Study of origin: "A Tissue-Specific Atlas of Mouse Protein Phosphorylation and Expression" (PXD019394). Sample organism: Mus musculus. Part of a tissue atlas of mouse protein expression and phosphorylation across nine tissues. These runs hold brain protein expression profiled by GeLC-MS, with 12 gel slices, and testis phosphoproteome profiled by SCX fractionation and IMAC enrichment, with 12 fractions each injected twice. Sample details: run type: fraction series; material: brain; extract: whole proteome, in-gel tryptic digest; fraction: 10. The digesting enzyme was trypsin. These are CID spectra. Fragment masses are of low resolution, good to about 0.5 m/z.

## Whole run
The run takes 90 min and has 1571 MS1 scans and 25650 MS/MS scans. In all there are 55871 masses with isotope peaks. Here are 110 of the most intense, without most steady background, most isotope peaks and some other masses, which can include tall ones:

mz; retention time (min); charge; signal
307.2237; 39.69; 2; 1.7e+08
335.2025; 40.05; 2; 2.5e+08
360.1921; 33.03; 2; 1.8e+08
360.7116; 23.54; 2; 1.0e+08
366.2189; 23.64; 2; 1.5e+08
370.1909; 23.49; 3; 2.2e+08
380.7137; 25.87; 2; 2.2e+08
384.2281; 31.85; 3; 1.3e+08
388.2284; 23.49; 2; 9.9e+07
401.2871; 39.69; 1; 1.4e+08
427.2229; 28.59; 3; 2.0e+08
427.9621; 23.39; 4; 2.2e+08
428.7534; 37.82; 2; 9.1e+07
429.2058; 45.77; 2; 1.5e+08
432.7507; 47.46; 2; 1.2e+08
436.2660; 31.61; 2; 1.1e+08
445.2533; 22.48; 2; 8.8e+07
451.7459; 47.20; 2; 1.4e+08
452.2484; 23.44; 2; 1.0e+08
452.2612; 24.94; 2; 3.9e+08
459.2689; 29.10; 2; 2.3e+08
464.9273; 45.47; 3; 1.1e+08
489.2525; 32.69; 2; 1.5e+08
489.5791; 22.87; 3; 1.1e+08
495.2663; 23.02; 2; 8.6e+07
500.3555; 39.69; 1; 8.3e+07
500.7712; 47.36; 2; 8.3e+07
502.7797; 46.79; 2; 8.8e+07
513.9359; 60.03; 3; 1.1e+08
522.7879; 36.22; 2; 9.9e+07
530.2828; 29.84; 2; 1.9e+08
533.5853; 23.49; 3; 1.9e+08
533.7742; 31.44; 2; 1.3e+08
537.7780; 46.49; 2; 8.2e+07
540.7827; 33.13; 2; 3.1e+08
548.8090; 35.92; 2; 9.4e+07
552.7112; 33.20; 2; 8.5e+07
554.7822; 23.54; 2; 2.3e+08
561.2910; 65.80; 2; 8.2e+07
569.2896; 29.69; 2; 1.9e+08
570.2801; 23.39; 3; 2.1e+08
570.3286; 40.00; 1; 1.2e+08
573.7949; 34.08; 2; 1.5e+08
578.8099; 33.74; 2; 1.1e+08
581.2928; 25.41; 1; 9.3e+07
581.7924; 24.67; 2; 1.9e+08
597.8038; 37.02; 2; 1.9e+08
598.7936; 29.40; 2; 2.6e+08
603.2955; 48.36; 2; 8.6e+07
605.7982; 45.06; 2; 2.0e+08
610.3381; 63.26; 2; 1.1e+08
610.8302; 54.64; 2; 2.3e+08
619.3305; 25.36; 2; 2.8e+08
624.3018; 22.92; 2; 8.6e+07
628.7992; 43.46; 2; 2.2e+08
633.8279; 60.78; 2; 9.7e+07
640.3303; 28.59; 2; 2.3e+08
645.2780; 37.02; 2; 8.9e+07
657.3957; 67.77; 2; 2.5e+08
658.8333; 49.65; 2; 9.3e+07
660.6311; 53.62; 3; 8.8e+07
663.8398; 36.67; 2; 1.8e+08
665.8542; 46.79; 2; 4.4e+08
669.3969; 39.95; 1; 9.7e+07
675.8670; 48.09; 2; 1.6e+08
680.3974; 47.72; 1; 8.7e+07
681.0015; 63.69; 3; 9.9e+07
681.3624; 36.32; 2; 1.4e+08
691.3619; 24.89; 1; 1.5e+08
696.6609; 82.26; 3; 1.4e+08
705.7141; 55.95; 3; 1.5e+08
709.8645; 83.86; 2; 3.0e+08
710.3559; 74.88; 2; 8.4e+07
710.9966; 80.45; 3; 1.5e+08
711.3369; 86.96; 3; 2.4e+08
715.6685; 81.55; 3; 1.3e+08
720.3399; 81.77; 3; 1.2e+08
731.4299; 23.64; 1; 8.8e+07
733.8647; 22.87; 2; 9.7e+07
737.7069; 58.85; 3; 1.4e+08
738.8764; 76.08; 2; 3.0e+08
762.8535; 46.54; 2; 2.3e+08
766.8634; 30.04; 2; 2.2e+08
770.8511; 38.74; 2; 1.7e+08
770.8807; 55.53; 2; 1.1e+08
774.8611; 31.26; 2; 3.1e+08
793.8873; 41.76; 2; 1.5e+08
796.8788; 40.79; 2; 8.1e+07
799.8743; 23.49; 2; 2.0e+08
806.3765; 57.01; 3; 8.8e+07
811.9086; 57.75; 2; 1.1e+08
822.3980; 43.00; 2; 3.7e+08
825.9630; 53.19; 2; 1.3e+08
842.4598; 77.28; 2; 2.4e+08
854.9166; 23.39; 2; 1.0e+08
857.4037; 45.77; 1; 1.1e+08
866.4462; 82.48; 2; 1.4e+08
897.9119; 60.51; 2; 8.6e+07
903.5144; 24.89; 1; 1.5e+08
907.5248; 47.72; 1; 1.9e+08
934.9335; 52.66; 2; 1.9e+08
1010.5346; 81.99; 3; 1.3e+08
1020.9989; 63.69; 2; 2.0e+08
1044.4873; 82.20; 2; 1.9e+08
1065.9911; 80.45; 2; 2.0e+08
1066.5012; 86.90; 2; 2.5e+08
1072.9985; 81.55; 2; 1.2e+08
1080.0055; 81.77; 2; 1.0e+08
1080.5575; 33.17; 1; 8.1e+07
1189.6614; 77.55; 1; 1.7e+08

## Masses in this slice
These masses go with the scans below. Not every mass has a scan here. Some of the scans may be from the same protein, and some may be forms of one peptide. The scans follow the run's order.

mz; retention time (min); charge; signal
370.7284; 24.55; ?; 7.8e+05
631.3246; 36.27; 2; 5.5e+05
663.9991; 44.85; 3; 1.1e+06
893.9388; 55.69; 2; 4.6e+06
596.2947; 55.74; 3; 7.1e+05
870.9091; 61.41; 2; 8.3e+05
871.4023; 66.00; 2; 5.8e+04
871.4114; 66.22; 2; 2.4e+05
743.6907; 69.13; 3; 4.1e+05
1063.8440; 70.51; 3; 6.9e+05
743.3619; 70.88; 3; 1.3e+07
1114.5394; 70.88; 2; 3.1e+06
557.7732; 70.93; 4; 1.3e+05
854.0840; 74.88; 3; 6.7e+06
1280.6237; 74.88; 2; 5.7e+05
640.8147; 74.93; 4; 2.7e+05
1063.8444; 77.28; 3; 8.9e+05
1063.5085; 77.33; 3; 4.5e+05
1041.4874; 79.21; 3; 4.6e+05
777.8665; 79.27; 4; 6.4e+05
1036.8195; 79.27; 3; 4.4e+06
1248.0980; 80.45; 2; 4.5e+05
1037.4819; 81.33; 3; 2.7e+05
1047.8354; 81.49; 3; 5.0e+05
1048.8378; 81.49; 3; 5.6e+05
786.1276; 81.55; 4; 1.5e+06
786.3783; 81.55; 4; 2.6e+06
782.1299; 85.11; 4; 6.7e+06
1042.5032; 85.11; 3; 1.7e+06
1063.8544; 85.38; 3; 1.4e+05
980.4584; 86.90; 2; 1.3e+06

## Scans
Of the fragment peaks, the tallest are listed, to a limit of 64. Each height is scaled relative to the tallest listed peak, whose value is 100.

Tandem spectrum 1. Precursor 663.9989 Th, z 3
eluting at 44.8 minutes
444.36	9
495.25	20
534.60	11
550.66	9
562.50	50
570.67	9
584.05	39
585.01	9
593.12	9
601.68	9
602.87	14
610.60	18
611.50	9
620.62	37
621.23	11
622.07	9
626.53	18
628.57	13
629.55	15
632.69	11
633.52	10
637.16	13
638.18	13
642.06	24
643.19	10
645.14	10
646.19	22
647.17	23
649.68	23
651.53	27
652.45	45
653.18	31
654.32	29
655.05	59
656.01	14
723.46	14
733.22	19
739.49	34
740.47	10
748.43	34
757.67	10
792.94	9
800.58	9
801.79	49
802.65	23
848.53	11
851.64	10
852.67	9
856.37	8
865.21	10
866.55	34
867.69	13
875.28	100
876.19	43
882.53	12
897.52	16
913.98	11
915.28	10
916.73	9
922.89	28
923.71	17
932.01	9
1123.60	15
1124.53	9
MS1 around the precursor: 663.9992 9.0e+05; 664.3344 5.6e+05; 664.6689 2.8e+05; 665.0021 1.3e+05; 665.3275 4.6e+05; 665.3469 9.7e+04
Peaks accounted for: {"495.25": "y4", "562.50": "y9 2+", "584.05": "y14 3+", "626.53": "y10 2+ or y15 3+", "723.46": "y6", "733.22": "y12 2+", "739.49": "b6", "740.47": "b6 isotope", "748.43": "b12 2+", "801.79": "y13 2+", "875.28": "y14 2+", "897.52": "y7", "1123.60": "y9", "1124.53": "y9 isotope"}
Candidates, best first:
* LQFHNVKPEC(+71.04)LDAYNK (confidence 75%)

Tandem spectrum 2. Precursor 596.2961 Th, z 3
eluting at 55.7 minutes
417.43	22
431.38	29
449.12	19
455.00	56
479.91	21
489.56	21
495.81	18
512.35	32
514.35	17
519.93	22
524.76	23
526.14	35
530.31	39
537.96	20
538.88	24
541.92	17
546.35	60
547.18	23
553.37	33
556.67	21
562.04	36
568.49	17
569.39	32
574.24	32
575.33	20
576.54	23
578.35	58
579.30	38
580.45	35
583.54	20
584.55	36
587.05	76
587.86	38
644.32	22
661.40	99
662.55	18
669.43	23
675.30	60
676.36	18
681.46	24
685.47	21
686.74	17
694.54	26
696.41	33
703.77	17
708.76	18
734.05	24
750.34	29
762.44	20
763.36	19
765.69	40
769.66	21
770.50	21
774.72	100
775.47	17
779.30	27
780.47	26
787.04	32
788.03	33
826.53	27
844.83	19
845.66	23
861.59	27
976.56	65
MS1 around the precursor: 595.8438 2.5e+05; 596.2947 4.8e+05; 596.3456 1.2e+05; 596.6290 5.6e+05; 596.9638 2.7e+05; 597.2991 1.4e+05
Peaks accounted for: {"417.43": "y3", "431.38": "y7 2+", "495.81": "y8 2+", "526.14": "b5", "546.35": "y4 or y9 2+", "675.30": "y5", "676.36": "y5 isotope", "696.41": "b7", "750.34": "b14 2+", "861.59": "y7"}
Candidates, best first:
* TPVVEGLTEGEEEELR (confidence 99%)

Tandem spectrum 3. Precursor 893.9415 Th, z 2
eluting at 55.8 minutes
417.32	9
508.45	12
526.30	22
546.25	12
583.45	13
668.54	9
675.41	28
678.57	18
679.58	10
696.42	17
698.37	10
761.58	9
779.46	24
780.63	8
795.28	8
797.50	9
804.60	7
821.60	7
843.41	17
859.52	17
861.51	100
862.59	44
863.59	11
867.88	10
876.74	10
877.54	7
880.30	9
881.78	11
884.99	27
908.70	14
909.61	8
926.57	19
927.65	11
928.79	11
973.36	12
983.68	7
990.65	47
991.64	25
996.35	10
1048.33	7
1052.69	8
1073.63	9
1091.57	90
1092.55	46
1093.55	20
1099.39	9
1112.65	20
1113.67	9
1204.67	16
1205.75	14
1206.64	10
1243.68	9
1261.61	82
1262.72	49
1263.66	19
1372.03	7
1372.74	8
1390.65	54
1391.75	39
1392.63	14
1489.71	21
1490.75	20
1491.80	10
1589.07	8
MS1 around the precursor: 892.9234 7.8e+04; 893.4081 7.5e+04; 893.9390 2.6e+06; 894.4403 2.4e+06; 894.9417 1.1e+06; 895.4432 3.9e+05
The same neutral mass as scan 2, at another charge and at about the same time. Shared peaks include that scan's b5, b7, y3, y5 and y7.
Peaks accounted for: {"417.32": "y3", "508.45": "b5-H2O", "526.30": "b5", "546.25": "y4 or y9 2+", "583.45": "b6", "668.54": "a7", "675.41": "y5", "696.42": "b7", "779.46": "b8-H2O", "780.63": "b8-H2O isotope", "797.50": "b8", "804.60": "y6", "843.41": "y15 2+ or y7-H2O", "861.51": "y7", "862.59": "y7 isotope", "884.99": "precursor-H2O 2+", "926.57": "b9", "927.65": "b9 isotope", "983.68": "b10", "990.65": "y8", "991.64": "y8 isotope", "1091.57": "y9", "1092.55": "y9 isotope", "1112.65": "b11", "1113.67": "b11 isotope", "1204.67": "y10", "1205.75": "y10 isotope", "1243.68": "y11-H2O", "1261.61": "y11", "1262.72": "y11 isotope", "1372.74": "y12-H2O", "1390.65": "y12", "1391.75": "y12 isotope", "1489.71": "y13", "1490.75": "y13 isotope"}
Candidates, best first:
* TPVVEGLTEGEEEELR (confidence 99%)

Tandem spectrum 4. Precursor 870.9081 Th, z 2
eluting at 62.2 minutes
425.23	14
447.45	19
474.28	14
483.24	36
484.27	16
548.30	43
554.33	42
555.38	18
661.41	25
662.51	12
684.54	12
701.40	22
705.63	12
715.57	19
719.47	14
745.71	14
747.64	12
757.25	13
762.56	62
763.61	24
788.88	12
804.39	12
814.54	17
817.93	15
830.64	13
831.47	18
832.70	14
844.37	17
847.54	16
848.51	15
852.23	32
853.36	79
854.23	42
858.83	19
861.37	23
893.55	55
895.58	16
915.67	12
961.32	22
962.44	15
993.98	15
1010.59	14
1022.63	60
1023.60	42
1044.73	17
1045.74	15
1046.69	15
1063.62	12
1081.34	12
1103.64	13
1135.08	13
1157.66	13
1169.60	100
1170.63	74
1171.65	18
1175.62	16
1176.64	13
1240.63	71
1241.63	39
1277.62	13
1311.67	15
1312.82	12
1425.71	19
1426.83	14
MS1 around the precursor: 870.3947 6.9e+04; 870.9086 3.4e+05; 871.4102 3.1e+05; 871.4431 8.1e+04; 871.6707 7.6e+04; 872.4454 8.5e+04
Peaks accounted for: {"447.45": "y8 2+ or y4", "483.24": "b5-H2O", "548.30": "y5", "554.33": "b6-H2O", "661.41": "y6", "662.51": "y6 isotope", "701.40": "b7-H2O", "719.47": "b7", "762.56": "y7", "763.61": "y7 isotope", "831.47": "b8-NH3", "893.55": "y8", "1022.63": "y9", "1023.60": "y9 isotope", "1169.60": "y10", "1170.63": "y10 isotope", "1175.62": "b11-H2O", "1176.64": "b11-H2O isotope", "1240.63": "y11", "1241.63": "y11 isotope", "1277.62": "b12-NH3", "1311.67": "y12", "1312.82": "y12 isotope", "1425.71": "y13", "1426.83": "y13 isotope"}
Candidates, best first:
* ESVNAAFEMTLTEGNK (confidence 99%)

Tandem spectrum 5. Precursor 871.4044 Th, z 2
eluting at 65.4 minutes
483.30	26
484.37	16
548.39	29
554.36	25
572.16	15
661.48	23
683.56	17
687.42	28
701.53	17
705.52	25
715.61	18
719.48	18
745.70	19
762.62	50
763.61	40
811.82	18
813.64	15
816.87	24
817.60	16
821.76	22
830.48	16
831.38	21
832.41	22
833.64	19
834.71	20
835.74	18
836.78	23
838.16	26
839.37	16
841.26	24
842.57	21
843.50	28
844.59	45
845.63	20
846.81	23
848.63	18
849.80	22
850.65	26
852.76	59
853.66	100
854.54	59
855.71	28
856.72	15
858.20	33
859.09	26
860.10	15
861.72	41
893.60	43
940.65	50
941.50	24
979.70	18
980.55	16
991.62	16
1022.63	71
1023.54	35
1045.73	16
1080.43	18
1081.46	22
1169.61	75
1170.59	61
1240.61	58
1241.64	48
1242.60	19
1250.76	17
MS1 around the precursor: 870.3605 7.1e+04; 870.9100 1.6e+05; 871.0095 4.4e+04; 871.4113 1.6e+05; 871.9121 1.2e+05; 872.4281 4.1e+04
Peaks accounted for: {"483.30": "b5-H2O", "548.39": "y5", "554.36": "b6-H2O", "661.48": "y6", "701.53": "b7-H2O", "719.48": "b7", "762.62": "y7", "830.48": "b8-H2O", "831.38": "b8-NH3", "848.63": "b8", "861.72": "precursor-H2O 2+", "893.60": "y8", "979.70": "b9", "1022.63": "y9", "1023.54": "y9 isotope", "1080.43": "b10", "1169.61": "y10", "1170.59": "y10 isotope", "1240.61": "y11", "1241.64": "y11 isotope"}
Candidates, best first:
* ESVNAAFEMTLTEGNK picked at isotope +1 (confidence 80%)

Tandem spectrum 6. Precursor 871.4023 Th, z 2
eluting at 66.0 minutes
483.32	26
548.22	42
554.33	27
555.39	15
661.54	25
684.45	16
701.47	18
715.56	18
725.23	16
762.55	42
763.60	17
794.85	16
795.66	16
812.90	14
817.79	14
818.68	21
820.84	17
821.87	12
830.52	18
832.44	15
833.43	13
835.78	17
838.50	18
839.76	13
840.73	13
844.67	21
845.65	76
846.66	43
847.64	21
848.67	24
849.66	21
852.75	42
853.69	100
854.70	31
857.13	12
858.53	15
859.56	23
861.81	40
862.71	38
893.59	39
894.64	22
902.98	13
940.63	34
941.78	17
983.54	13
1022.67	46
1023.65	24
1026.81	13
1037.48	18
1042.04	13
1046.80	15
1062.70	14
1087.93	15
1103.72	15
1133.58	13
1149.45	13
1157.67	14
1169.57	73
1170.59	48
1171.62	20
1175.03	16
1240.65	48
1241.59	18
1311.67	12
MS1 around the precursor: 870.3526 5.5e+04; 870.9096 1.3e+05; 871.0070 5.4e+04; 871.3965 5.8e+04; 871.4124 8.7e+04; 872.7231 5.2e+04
Peaks accounted for: {"483.32": "b5-H2O", "548.22": "y5", "554.33": "b6-H2O", "661.54": "y6", "701.47": "b7-H2O", "762.55": "y7", "763.60": "y7 isotope", "830.52": "b8-H2O", "848.67": "b8", "861.81": "precursor-H2O 2+", "893.59": "y8", "894.64": "y8 isotope", "1022.67": "y9", "1023.65": "y9 isotope", "1169.57": "y10", "1170.59": "y10 isotope", "1240.65": "y11", "1241.59": "y11 isotope", "1311.67": "y12"}
Candidates, best first:
* ESVNAAFEMTLTEGNK picked at isotope +1 (confidence 80%)
* ESVN(+0.98)AAFEMTLTEGNK (confidence 10%)
A deamidated peptide is hard to tell from a heavier isotope of the unmodified one.

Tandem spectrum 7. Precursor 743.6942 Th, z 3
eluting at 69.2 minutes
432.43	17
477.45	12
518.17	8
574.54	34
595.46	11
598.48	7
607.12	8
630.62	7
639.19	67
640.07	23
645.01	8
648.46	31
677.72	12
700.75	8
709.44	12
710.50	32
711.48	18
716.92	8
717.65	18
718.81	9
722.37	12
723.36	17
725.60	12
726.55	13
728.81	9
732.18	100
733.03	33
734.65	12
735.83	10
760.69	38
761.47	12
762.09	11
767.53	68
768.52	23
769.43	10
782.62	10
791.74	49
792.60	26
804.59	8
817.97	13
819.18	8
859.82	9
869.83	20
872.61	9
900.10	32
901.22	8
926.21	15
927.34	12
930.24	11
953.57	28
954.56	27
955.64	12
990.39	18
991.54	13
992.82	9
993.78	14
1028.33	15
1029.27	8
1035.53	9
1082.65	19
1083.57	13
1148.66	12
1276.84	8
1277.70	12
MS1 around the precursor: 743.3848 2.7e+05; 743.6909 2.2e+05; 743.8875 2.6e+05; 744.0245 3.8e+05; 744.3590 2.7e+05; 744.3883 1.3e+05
Peaks accounted for: {"432.43": "y3", "477.45": "y7 2+", "518.17": "b9 2+", "574.54": "b10 2+", "595.46": "y4", "598.48": "y9 2+", "639.19": "b11 2+", "648.46": "b5", "710.50": "y5", "711.48": "y5 isotope", "732.18": "b12 2+", "760.69": "b13 2+", "767.53": "y6", "768.52": "y6 isotope", "791.74": "y13 2+", "817.97": "b14 2+", "869.83": "y14 2+", "926.21": "y15 2+", "953.57": "y7", "990.39": "y16 2+", "992.82": "b16 2+", "1028.33": "b17 2+", "1082.65": "y8", "1083.57": "y8 isotope", "1276.84": "b11"}
Candidates, best first:
* SYQLRPGTMIEWGN(+0.98)YWAR (confidence 95%)

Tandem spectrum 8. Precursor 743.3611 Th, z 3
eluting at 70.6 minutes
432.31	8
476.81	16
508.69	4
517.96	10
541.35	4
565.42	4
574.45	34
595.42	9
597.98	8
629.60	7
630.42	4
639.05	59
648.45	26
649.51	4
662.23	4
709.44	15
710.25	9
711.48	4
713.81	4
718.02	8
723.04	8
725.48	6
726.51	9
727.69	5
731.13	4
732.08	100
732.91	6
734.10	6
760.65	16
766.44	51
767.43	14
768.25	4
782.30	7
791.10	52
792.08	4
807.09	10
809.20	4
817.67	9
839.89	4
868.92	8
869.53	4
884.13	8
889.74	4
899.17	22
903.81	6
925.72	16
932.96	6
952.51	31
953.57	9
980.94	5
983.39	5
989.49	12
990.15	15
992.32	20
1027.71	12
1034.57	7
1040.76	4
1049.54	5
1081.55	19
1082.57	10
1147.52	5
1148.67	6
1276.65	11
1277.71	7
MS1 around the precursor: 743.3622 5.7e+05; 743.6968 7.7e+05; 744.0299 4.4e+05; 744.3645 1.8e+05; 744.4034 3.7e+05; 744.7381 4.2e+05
Against scan 7, the neutral mass is about 1.00 Da lighter. Recurring here: that scan's b11 2+, b12 2+, b13 2+, b14 2+, b16 2+, y3, y4 and y15 2+.
Peaks accounted for: {"432.31": "y3", "476.81": "y7 2+", "517.96": "b9 2+", "541.35": "y8 2+", "574.45": "b10 2+", "595.42": "y4", "597.98": "y9 2+", "639.05": "b11 2+", "648.45": "b5", "649.51": "b5 isotope", "709.44": "y5", "732.08": "b12 2+", "760.65": "b13 2+", "766.44": "y6", "767.43": "y6 isotope", "791.10": "y13 2+", "817.67": "b14 2+", "868.92": "y14 2+", "899.17": "b15 2+", "925.72": "y15 2+", "952.51": "y7", "953.57": "y7 isotope", "989.49": "y16 2+", "992.32": "b16 2+", "1027.71": "b17 2+", "1034.57": "b9", "1081.55": "y8", "1082.57": "y8 isotope", "1147.52": "b10", "1276.65": "b11", "1277.71": "b11 isotope"}
Candidates, best first:
* SYQLRPGTMIEWGNYWAR (confidence 99%)

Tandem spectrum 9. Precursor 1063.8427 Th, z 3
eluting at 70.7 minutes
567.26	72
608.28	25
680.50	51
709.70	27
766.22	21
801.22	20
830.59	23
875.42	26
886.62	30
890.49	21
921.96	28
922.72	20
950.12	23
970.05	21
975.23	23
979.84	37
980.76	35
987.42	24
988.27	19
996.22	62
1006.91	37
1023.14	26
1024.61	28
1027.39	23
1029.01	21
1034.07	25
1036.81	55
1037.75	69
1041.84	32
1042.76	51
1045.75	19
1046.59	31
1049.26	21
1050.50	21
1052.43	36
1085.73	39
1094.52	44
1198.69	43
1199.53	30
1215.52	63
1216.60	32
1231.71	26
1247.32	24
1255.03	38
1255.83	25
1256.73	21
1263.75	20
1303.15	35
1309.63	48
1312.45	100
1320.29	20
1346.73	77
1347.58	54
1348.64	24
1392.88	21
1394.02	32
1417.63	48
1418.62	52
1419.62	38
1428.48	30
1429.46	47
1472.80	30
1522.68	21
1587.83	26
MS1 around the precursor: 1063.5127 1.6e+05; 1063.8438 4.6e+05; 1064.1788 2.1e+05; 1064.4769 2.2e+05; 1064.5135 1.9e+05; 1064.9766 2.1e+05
Peaks accounted for: {"567.26": "y5", "608.28": "y10 2+", "680.50": "y6", "886.62": "b18 2+", "890.49": "y8-H2O", "921.96": "b19 2+", "996.22": "y18 2+", "1050.50": "y9-H2O", "1052.43": "y19 2+", "1085.73": "b11", "1198.69": "b12 or b23 2+", "1215.52": "y10", "1216.60": "y10 isotope", "1255.03": "b24 2+", "1346.73": "y11", "1347.58": "y11 isotope", "1417.63": "y12", "1418.62": "y12 isotope"}
Candidates, best first:
* KPVIAAVN(+0.98)GYALGGGC(+57.02)ELAMM(+15.99)C(+57.02)DIIYAGEK picked at isotope +1 (confidence 90%)

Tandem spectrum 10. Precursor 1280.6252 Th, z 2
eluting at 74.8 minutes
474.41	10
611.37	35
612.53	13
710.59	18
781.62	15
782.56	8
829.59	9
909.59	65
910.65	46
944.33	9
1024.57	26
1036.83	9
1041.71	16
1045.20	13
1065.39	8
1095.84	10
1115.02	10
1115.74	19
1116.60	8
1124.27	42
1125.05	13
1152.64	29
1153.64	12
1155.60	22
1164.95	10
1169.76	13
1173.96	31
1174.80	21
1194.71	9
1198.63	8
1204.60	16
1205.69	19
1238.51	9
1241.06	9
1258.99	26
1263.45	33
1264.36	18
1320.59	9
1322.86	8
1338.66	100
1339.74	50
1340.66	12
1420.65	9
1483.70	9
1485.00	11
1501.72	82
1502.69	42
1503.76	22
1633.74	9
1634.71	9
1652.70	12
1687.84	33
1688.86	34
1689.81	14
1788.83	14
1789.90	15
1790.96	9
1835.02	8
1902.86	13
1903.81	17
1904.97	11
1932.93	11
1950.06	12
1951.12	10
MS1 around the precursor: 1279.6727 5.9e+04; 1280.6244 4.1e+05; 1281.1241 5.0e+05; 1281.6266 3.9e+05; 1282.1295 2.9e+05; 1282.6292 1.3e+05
Peaks accounted for: {"474.41": "y3", "611.37": "y4", "612.53": "y4 isotope", "710.59": "y5", "781.62": "y6", "782.56": "y6 isotope", "909.59": "y7", "910.65": "y7 isotope", "1024.57": "y8", "1045.20": "y16 2+", "1095.84": "y17 2+", "1124.27": "y18 2+", "1152.64": "y9", "1153.64": "y9 isotope", "1173.96": "y19 2+", "1204.60": "b10-H2O", "1205.69": "b10-NH3", "1338.66": "y11", "1339.74": "y11 isotope", "1483.70": "y12-H2O", "1501.72": "y12", "1502.69": "y12 isotope", "1633.74": "b14-H2O", "1687.84": "y13", "1688.86": "y13 isotope", "1788.83": "y14", "1789.90": "y14 isotope", "1902.86": "y15", "1903.81": "y15 isotope", "1932.93": "b17-NH3", "1950.06": "b17", "1951.12": "b17 isotope"}
Candidates, best first:
* TLVGTWNTWYGEQDQAVHLWR (confidence 99%)

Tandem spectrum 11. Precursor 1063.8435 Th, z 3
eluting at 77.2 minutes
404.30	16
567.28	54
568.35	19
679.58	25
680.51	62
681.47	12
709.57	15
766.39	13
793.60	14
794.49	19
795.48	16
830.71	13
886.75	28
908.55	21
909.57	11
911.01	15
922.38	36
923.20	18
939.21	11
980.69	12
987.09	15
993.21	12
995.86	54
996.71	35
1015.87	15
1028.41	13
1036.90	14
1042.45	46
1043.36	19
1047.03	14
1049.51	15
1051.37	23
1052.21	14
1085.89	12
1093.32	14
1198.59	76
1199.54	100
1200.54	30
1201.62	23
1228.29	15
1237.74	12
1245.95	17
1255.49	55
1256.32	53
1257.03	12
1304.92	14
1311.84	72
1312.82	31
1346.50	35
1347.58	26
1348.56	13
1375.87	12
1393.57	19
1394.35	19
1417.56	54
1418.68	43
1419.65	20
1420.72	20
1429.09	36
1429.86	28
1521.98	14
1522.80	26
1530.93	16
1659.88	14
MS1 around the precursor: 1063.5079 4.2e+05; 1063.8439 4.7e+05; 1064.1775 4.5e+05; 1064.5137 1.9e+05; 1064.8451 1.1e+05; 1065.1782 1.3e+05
Peaks accounted for: {"404.30": "y4", "567.28": "y5", "568.35": "y5 isotope", "679.58": "b7", "680.51": "y6", "681.47": "y6 isotope", "709.57": "y12 2+", "793.60": "y7", "794.49": "b8", "886.75": "b18 2+", "908.55": "y8", "909.57": "y8 isotope", "922.38": "b19 2+", "939.21": "y16 2+", "995.86": "y18 2+ or b20 2+", "1198.59": "b12 or b23 2+", "1199.54": "y10", "1200.54": "y10 isotope", "1237.74": "b13-H2O", "1255.49": "y23 2+ or b24 2+", "1304.92": "y24 2+", "1311.84": "b25 2+", "1346.50": "y11", "1347.58": "y11 isotope", "1393.57": "b26 2+", "1417.56": "y12", "1418.68": "y12 isotope", "1429.09": "b27 2+", "1521.98": "b29 2+ or y29-H2O 2+", "1530.93": "y29 2+ or y13", "1659.88": "y14"}
Candidates, best first:
* KPVIAAVN(+0.98)GYALGGGC(+57.02)ELAM(+15.99)MC(+57.02)DIIYAGEK picked at isotope +1 (confidence 90%)

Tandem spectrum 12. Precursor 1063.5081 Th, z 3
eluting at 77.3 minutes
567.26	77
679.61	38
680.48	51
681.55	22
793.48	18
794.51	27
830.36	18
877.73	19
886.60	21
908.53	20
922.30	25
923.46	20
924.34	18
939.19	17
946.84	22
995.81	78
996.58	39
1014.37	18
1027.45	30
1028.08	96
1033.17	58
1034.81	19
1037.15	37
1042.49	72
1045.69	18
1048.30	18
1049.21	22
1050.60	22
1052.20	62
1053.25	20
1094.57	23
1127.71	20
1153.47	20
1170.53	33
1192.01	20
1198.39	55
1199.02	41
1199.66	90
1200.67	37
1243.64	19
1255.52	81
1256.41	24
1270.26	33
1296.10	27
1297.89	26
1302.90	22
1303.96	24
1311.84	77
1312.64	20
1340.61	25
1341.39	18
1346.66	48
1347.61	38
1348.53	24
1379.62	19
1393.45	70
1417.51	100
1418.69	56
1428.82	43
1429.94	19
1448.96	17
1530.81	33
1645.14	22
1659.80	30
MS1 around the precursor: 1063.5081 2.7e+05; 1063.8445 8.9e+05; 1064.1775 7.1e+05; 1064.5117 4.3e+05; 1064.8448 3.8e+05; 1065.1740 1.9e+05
Peaks accounted for: {"567.26": "y5", "679.61": "b7", "680.48": "y6", "681.55": "y6 isotope", "793.48": "y7", "794.51": "b8", "830.36": "b17 2+ or y14 2+", "877.73": "b18-H2O 2+", "886.60": "b18 2+", "908.53": "y8", "922.30": "b19 2+", "939.19": "y16 2+", "995.81": "b20 2+ or y18 2+", "1050.60": "y9-H2O", "1052.20": "b21-H2O 2+ or y19 2+", "1198.39": "y22 2+", "1199.02": "b23 2+", "1199.66": "y10", "1200.67": "y10 isotope", "1255.52": "b24 2+ or y23 2+", "1302.90": "b25-H2O 2+", "1311.84": "b25 2+", "1340.61": "y25 2+", "1346.66": "y11", "1347.61": "y11 isotope", "1393.45": "b26 2+", "1417.51": "y12", "1418.69": "y12 isotope", "1428.82": "b27 2+", "1530.81": "y13", "1659.80": "y14"}
Candidates, best first:
* KPVIAAVN(+0.98)GYALGGGC(+57.02)ELAM(+15.99)MC(+57.02)DIIYAGEK (confidence 75%)
* KPVIAAVN(+0.98)GYALGGGC(+57.02)ELAMM(+15.99)C(+57.02)DIIYAGEK (confidence 10%)
These differ only in where the modification sits.

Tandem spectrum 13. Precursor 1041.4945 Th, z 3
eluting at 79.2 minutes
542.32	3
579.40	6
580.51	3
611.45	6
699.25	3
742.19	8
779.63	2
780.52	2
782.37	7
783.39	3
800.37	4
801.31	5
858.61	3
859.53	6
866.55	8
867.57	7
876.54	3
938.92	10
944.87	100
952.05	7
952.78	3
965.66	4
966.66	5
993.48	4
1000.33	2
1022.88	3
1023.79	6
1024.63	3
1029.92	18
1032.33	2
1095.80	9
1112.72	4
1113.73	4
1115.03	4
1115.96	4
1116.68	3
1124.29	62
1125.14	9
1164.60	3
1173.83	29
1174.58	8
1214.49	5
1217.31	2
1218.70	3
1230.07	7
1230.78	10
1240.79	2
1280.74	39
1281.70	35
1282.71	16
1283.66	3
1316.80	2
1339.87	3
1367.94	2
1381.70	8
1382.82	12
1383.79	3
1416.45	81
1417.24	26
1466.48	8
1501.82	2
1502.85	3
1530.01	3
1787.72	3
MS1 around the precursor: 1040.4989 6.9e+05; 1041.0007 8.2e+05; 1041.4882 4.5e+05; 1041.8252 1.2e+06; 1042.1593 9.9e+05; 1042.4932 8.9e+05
Relative to scan 10, the neutral mass is about 562.23 Da heavier. Recurring here: scan 10's y4, y12, y17 2+, y18 2+ and y19 2+.
Peaks accounted for: {"611.45": "y4", "876.54": "b7", "938.92": "y23-NH3 3+ or y23-H2O 3+", "944.87": "y23 3+", "952.05": "y15 2+", "1095.80": "y17 2+", "1124.29": "y18 2+", "1173.83": "y19 2+", "1230.07": "y20 2+", "1280.74": "y21 2+", "1367.94": "y22 2+", "1381.70": "b23 2+", "1416.45": "y23 2+", "1501.82": "y12"}
Candidates, best first:
* QYPC(+71.04)TLVGTWNTWYGEQDQAVHLWR (confidence 85%)

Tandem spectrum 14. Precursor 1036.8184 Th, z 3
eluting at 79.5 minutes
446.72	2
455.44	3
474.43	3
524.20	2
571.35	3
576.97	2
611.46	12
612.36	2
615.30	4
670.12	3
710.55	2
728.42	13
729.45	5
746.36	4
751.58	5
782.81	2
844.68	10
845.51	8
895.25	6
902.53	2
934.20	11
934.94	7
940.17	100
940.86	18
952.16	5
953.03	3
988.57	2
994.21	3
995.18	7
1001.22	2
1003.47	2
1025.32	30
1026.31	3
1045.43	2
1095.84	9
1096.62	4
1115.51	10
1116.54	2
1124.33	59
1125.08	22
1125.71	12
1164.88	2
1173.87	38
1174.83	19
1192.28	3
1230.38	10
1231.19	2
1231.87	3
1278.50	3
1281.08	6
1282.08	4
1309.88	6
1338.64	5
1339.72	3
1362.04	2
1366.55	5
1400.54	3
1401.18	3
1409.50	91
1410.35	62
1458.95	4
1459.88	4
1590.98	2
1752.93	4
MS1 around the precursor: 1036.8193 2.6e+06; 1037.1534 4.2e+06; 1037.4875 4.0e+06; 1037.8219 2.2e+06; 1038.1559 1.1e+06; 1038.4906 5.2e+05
Relative to scan 13, the neutral mass is about 14.03 Da lighter. Shared peaks include scan 13's y4, y15 2+, y17 2+, y18 2+, y19 2+ and y20 2+. Shifted by that mass, divided by the ion's charge: that scan's y23 2+ to 1409.50, y23 3+ to 940.17.
Peaks accounted for: {"455.44": "y7 2+", "474.43": "y3", "576.97": "y9 2+", "611.46": "y4", "612.36": "y4 isotope", "710.55": "y5", "746.36": "b6-NH3", "751.58": "y12 2+", "844.68": "y13 2+", "895.25": "y14 2+", "934.20": "y23-H2O 3+ or y23-NH3 3+", "940.17": "y23 3+", "952.16": "y15 2+", "1003.47": "b9-NH3", "1095.84": "y17 2+", "1115.51": "y18-NH3 2+ or y18-H2O 2+", "1124.33": "y18 2+", "1173.87": "y19 2+", "1230.38": "y20 2+", "1338.64": "y11", "1339.72": "y11 isotope", "1409.50": "y23 2+"}
Candidates, best first:
* QYPC(+57.02)TLVGTWNTWYGEQDQAVHLWR (confidence 99%)

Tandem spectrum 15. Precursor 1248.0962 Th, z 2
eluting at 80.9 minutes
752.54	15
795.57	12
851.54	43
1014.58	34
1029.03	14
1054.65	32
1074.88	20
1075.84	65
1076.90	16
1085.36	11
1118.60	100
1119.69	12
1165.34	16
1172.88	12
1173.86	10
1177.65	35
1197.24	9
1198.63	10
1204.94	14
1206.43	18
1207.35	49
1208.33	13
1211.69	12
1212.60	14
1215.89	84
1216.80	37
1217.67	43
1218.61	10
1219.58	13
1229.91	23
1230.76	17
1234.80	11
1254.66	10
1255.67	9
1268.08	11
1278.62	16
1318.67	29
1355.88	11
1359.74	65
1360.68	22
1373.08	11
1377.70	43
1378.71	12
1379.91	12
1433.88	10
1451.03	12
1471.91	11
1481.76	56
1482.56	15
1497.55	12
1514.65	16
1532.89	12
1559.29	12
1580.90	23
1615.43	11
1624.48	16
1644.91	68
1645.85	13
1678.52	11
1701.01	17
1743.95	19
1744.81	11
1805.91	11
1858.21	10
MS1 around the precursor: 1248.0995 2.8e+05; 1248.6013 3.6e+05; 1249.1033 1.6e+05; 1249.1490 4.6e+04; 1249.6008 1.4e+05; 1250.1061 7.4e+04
Peaks accounted for: {"752.54": "b6", "851.54": "b7", "1014.58": "b8", "1118.60": "y9", "1119.69": "y9 isotope", "1177.65": "b9", "1217.67": "y10", "1218.61": "y10 isotope", "1278.62": "b10", "1318.67": "y11", "1359.74": "b11-H2O", "1360.68": "b11-H2O isotope", "1377.70": "b11", "1378.71": "b11 isotope", "1481.76": "y12", "1644.91": "y13", "1645.85": "y13 isotope", "1701.01": "b14", "1743.95": "y14", "1744.81": "y14 isotope"}
Candidates, best first:
* HGWEELVYYTVPLIQEM(+15.99)ESR (confidence 90%)

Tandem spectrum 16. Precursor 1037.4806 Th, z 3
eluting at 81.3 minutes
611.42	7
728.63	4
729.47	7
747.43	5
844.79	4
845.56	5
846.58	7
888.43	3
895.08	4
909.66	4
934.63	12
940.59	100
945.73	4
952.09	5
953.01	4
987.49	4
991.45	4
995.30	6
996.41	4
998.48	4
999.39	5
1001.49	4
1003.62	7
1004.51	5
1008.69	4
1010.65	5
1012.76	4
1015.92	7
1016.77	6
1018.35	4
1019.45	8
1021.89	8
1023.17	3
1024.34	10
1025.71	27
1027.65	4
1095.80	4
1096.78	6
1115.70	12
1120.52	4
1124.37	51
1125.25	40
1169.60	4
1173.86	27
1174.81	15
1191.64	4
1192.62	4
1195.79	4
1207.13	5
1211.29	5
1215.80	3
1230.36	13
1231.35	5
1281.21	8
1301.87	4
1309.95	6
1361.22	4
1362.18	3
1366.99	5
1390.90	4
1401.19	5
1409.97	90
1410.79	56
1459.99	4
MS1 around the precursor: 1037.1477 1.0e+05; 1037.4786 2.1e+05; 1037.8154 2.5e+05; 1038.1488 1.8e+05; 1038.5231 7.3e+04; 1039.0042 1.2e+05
Peaks accounted for: {"940.59": "y23 3+", "1024.34": "y8", "1115.70": "y18-H2O 2+ or y18-NH3 2+", "1124.37": "y18 2+", "1173.86": "y19 2+", "1230.36": "y20 2+", "1281.21": "y21 2+", "1361.22": "y22 2+", "1409.97": "y23 2+"}
Candidates, best first:
* QYPC(+57.02)TLVGTWN(+0.98)TWYGEQDQAVHLWR picked at isotope +1 (confidence 40%)
* Q(+0.98)YPC(+57.02)TLVGTWNTWYGEQ(+0.98)DQAVHLWR (confidence 20%)
* Q(+0.98)YPC(+57.02)TLVGTWNTWYGEQDQ(+0.98)AVHLWR (confidence 10%)
* Q(+0.98)YPC(+57.02)TLVGTWN(+0.98)TWYGEQDQAVHLWR (confidence 10%)

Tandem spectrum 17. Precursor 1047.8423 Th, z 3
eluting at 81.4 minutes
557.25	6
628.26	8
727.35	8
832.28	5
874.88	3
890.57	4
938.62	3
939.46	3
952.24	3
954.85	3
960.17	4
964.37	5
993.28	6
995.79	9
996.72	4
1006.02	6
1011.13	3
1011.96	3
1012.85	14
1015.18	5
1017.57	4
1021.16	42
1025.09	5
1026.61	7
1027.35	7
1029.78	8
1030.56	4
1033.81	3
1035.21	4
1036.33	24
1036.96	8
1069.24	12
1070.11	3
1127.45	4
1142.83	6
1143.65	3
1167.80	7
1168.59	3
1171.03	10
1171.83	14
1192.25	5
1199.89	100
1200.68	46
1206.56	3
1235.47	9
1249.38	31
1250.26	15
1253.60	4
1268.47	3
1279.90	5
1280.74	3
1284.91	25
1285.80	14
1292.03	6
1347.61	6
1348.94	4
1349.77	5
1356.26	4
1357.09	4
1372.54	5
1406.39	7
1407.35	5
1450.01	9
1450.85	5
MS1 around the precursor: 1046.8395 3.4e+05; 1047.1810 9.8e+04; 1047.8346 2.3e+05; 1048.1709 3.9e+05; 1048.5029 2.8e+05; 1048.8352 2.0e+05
Peaks accounted for: {"628.26": "b6-NH3", "995.79": "y16 2+", "1069.24": "y17 2+", "1171.03": "y19 2+", "1199.89": "y20 2+", "1249.38": "y21 2+", "1284.91": "y22 2+", "1406.39": "y24 2+", "1450.01": "y25 2+"}
Candidates, best first:
* QDSNEAVGGFFSQIGQLYM(+15.99)VHHLWAYK (confidence 90%)

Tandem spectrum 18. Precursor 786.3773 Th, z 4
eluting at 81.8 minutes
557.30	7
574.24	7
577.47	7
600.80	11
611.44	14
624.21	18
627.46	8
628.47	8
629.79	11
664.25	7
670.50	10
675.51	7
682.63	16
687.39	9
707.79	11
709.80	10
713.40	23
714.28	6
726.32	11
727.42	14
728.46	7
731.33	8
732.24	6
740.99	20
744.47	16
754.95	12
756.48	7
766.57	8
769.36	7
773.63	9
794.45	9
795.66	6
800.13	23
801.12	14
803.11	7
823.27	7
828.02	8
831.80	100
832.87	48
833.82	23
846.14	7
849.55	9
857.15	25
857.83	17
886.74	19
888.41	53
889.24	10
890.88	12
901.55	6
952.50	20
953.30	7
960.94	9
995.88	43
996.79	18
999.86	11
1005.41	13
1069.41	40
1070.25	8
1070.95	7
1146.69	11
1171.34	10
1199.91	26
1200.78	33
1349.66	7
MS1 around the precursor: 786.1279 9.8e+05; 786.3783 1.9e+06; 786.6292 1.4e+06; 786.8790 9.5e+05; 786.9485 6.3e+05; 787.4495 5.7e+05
Peaks accounted for: {"557.30": "b5-NH3", "574.24": "b5", "675.51": "b13-H2O 2+", "682.63": "y10 2+", "726.32": "b7-H2O", "727.42": "b7-NH3", "728.46": "b7-NH3 isotope", "740.99": "b14 2+", "744.47": "b7", "769.36": "b15 2+", "831.80": "y13 2+", "888.41": "y14 2+", "890.88": "b17 2+", "952.50": "y15 2+", "995.88": "y16 2+", "1005.41": "b10", "1069.41": "y17 2+", "1200.78": "y9"}
Candidates, best first:
* QDSNEAVGGFFSQIGQ(+0.98)LYM(+15.99)VHHLWAYK (confidence 90%)

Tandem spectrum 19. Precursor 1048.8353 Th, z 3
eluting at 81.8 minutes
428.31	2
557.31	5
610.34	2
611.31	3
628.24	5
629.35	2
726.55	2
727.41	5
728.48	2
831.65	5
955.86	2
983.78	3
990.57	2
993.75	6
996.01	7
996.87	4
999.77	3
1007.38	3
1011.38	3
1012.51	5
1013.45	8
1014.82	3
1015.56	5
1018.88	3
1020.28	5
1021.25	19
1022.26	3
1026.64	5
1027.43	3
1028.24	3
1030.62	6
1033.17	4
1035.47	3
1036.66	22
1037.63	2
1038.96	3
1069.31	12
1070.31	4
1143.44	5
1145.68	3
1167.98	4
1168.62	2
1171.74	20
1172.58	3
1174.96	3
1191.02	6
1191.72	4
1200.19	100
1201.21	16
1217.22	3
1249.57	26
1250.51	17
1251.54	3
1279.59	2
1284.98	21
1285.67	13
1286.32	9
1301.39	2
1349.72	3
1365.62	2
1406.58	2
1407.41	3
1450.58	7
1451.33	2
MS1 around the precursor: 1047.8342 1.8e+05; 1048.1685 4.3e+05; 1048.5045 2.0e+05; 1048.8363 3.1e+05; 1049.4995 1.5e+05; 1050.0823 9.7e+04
Peaks accounted for: {"628.24": "b6-NH3", "629.35": "b6-NH3 isotope", "831.65": "y13 2+", "996.01": "y16 2+", "1036.66": "b19-H2O 2+ or y8-NH3", "1069.31": "y17 2+", "1171.74": "y19 2+", "1200.19": "y20 2+", "1249.57": "y21 2+", "1284.98": "y22 2+", "1349.72": "y23 2+"}
Candidates, best first:
* QDSNEAVGGFFSQ(+0.98)IGQLYM(+15.99)VHHLWAYK picked at isotope +2 (confidence 40%)
* QDSNEAVGGFFSQIGQ(+0.98)LYM(+15.99)VHHLWAYK picked at isotope +2 (confidence 40%)

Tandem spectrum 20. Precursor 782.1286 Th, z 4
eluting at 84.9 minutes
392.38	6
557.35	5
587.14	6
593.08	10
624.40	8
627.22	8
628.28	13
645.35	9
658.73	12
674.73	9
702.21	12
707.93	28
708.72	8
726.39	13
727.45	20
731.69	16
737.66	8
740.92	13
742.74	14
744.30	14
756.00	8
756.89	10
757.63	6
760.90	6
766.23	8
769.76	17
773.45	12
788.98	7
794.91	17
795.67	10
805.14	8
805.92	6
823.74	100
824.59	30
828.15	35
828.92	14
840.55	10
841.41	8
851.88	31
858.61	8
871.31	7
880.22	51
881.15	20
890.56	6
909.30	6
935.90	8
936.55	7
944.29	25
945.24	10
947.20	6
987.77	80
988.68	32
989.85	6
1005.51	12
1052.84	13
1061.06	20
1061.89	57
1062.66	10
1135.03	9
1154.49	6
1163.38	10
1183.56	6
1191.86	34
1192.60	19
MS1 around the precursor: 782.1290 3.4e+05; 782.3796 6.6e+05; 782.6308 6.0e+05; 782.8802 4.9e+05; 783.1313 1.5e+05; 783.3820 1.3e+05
Relative to scan 17, the neutral mass is about 16.02 Da lighter. Moved by the same mass, divided by the ion's charge: scan 17's y16 2+ to 987.77, y17 2+ to 1061.06, y19 2+ to 1163.38, y20 2+ to 1191.86.
Peaks accounted for: {"587.14": "y14 3+", "593.08": "y9 2+", "627.22": "b6-H2O", "628.28": "b6-NH3", "645.35": "b6", "707.93": "y17 3+", "726.39": "b7-H2O", "740.92": "b14 2+", "744.30": "b7", "756.89": "y18 3+", "794.91": "y12 2+ or y20 3+", "823.74": "y13 2+", "828.15": "y21 3+", "851.88": "y22 3+", "858.61": "b9", "880.22": "y14 2+", "936.55": "y7-H2O", "944.29": "y15 2+", "987.77": "y16 2+", "1005.51": "b10", "1061.06": "y17 2+", "1135.03": "y18 2+", "1163.38": "y19 2+", "1191.86": "y20 2+"}
Candidates, best first:
* QDSNEAVGGFFSQIGQLYMVHHLWAYK (confidence 99%)

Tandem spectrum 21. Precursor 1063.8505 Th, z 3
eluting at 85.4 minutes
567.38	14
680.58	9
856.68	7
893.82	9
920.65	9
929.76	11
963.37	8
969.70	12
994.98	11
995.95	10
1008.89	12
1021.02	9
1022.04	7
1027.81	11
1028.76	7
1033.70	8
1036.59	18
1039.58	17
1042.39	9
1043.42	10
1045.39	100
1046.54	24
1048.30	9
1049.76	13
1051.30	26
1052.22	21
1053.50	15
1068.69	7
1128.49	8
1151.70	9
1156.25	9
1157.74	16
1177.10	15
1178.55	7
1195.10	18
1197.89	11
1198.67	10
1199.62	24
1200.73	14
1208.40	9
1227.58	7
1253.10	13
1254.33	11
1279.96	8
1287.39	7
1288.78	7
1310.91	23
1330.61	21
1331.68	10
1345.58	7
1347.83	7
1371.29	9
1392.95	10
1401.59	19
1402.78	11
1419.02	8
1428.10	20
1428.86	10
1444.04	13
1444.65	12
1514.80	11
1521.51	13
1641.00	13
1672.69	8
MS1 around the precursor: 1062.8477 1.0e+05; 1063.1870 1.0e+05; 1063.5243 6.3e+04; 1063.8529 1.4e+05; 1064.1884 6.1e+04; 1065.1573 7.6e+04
Peaks accounted for: {"567.38": "y5", "680.58": "y6", "994.98": "b20 2+", "1068.69": "y9", "1199.62": "y10", "1200.73": "y10 isotope", "1392.95": "b26 2+", "1428.10": "b27 2+", "1521.51": "b29 2+ or y29-H2O 2+"}
Candidates, best first:
* KPVIAAVNGYALGGGC(+57.02)ELAM(+15.99)MC(+57.02)DIIYAGEK picked at isotope +2 (confidence 50%)
* KP(+15.99)VIAAVNGYALGGGC(+57.02)ELAMMC(+57.02)DIIYAGEK picked at isotope +2 (confidence 35%)
* KPVIAAVN(+0.98)GYALGGGC(+57.02)ELAM(+15.99)MC(+57.02)DIIYAGEK picked at isotope +1 (confidence 5%)

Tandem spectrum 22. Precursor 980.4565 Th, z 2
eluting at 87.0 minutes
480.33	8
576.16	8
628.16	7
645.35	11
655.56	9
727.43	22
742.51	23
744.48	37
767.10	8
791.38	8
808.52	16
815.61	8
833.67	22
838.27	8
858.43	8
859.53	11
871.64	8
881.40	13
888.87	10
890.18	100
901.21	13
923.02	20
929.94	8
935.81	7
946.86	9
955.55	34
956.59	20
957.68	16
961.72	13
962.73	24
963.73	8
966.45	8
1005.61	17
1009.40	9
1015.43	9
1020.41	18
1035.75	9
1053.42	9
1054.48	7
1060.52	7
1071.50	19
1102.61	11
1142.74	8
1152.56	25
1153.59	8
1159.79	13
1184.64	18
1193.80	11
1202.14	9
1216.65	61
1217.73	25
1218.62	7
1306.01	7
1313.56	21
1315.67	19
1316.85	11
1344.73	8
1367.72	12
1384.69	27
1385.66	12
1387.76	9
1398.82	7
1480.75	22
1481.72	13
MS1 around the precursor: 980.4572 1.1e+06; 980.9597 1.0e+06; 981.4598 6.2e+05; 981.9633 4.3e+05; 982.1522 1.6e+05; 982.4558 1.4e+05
Against scan 20, this peptide measures about 1165.59 Da lighter. Shared peaks include scan 20's b6, b7, b9 and b10.
Peaks accounted for: {"480.33": "y4", "628.16": "b6-NH3", "645.35": "b6", "727.43": "b7-NH3", "744.48": "b7", "808.52": "y7", "858.43": "b9", "955.55": "y8", "956.59": "y8 isotope", "1005.61": "b10", "1102.61": "y9", "1142.74": "y10-NH3", "1152.56": "b11", "1153.59": "b11 isotope", "1159.79": "y10", "1216.65": "y11", "1217.73": "y11 isotope", "1315.67": "y12", "1316.85": "y12 isotope", "1367.72": "b13", "1480.75": "b14", "1481.72": "b14 isotope"}
Candidates, best first:
* QDSNEAVGGFFSQIGQLY (confidence 90%)

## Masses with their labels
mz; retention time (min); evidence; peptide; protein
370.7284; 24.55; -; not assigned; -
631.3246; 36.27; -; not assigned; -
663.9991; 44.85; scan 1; LQFHNVKPEC(+71.04)LDAYNK (uncertain); Nipsnap2, if the peptide is right
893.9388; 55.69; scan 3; TPVVEGLTEGEEEELR; Tpd52l2
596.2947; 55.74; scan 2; TPVVEGLTEGEEEELR; Tpd52l2
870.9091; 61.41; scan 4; ESVNAAFEMTLTEGNK; Echs1
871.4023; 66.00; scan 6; ESVNAAFEMTLTEGNK picked at isotope +1 (uncertain); Echs1
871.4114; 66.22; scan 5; ESVNAAFEMTLTEGNK picked at isotope +1 (uncertain); Echs1, if the peptide is right
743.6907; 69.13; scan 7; SYQLRPGTMIEWGN(+0.98)YWAR; Nipsnap2
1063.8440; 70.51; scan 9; KPVIAAVN(+0.98)GYALGGGC(+57.02)ELAMM(+15.99)C(+57.02)DIIYAGEK picked at isotope +1; Echs1
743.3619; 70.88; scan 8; SYQLRPGTMIEWGNYWAR; Nipsnap2
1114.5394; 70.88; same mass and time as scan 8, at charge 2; SYQLRPGTMIEWGNYWAR; Nipsnap2
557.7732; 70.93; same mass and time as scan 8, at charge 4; SYQLRPGTMIEWGNYWAR; Nipsnap2
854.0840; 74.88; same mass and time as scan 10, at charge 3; TLVGTWNTWYGEQDQAVHLWR; Nipsnap2
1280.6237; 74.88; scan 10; TLVGTWNTWYGEQDQAVHLWR; Nipsnap2
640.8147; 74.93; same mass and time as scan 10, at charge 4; TLVGTWNTWYGEQDQAVHLWR; Nipsnap2
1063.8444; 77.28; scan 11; KPVIAAVN(+0.98)GYALGGGC(+57.02)ELAM(+15.99)MC(+57.02)DIIYAGEK picked at isotope +1; Echs1
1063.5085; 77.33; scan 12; KPVIAAVN(+0.98)GYALGGGC(+57.02)ELAM(+15.99)MC(+57.02)DIIYAGEK (site uncertain); Echs1
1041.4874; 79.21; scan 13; QYPC(+71.04)TLVGTWNTWYGEQDQAVHLWR; Nipsnap2
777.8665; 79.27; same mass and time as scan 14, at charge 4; QYPC(+57.02)TLVGTWNTWYGEQDQAVHLWR; Nipsnap2
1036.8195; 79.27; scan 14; QYPC(+57.02)TLVGTWNTWYGEQDQAVHLWR; Nipsnap2
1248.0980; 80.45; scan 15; HGWEELVYYTVPLIQEM(+15.99)ESR; Nipsnap2
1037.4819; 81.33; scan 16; QYPC(+57.02)TLVGTWN(+0.98)TWYGEQDQAVHLWR picked at isotope +1 (modification uncertain); Nipsnap2
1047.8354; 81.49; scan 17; QDSNEAVGGFFSQIGQLYM(+15.99)VHHLWAYK; a variant or close relative of Nipsnap2
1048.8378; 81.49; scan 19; QDSNEAVGGFFSQ(+0.98)IGQLYM(+15.99)VHHLWAYK picked at isotope +2 (only a guess); a variant or close relative of Nipsnap2, if the peptide is right
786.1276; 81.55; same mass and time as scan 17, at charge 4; QDSNEAVGGFFSQIGQLYM(+15.99)VHHLWAYK; a variant or close relative of Nipsnap2
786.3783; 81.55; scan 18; QDSNEAVGGFFSQIGQ(+0.98)LYM(+15.99)VHHLWAYK; a variant or close relative of Nipsnap2
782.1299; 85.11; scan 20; QDSNEAVGGFFSQIGQLYMVHHLWAYK; a variant or close relative of Nipsnap2
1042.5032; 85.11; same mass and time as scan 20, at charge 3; QDSNEAVGGFFSQIGQLYMVHHLWAYK; a variant or close relative of Nipsnap2
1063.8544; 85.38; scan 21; KPVIAAVNGYALGGGC(+57.02)ELAM(+15.99)MC(+57.02)DIIYAGEK picked at isotope +2 (modification uncertain); Echs1
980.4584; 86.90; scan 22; QDSNEAVGGFFSQIGQLY; a variant or close relative of Nipsnap2

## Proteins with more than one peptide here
- Scans 4, 6, 9, 11, 12 and 21: 2 peptides of Enoyl-CoA hydratase, mitochondrial (Echs1, Q8BH95). These scans cover residues 128-157 and 242-257 of its 290 residues. Scan 5 may belong here too.
- Scans 7, 8, 10, 13, 14, 15, 16, 17, 18, 20 and 22: 6 peptides of Protein NipSnap homolog 2 (Nipsnap2, O55126) or of its close relatives. Scans 1 and 19 may belong here too.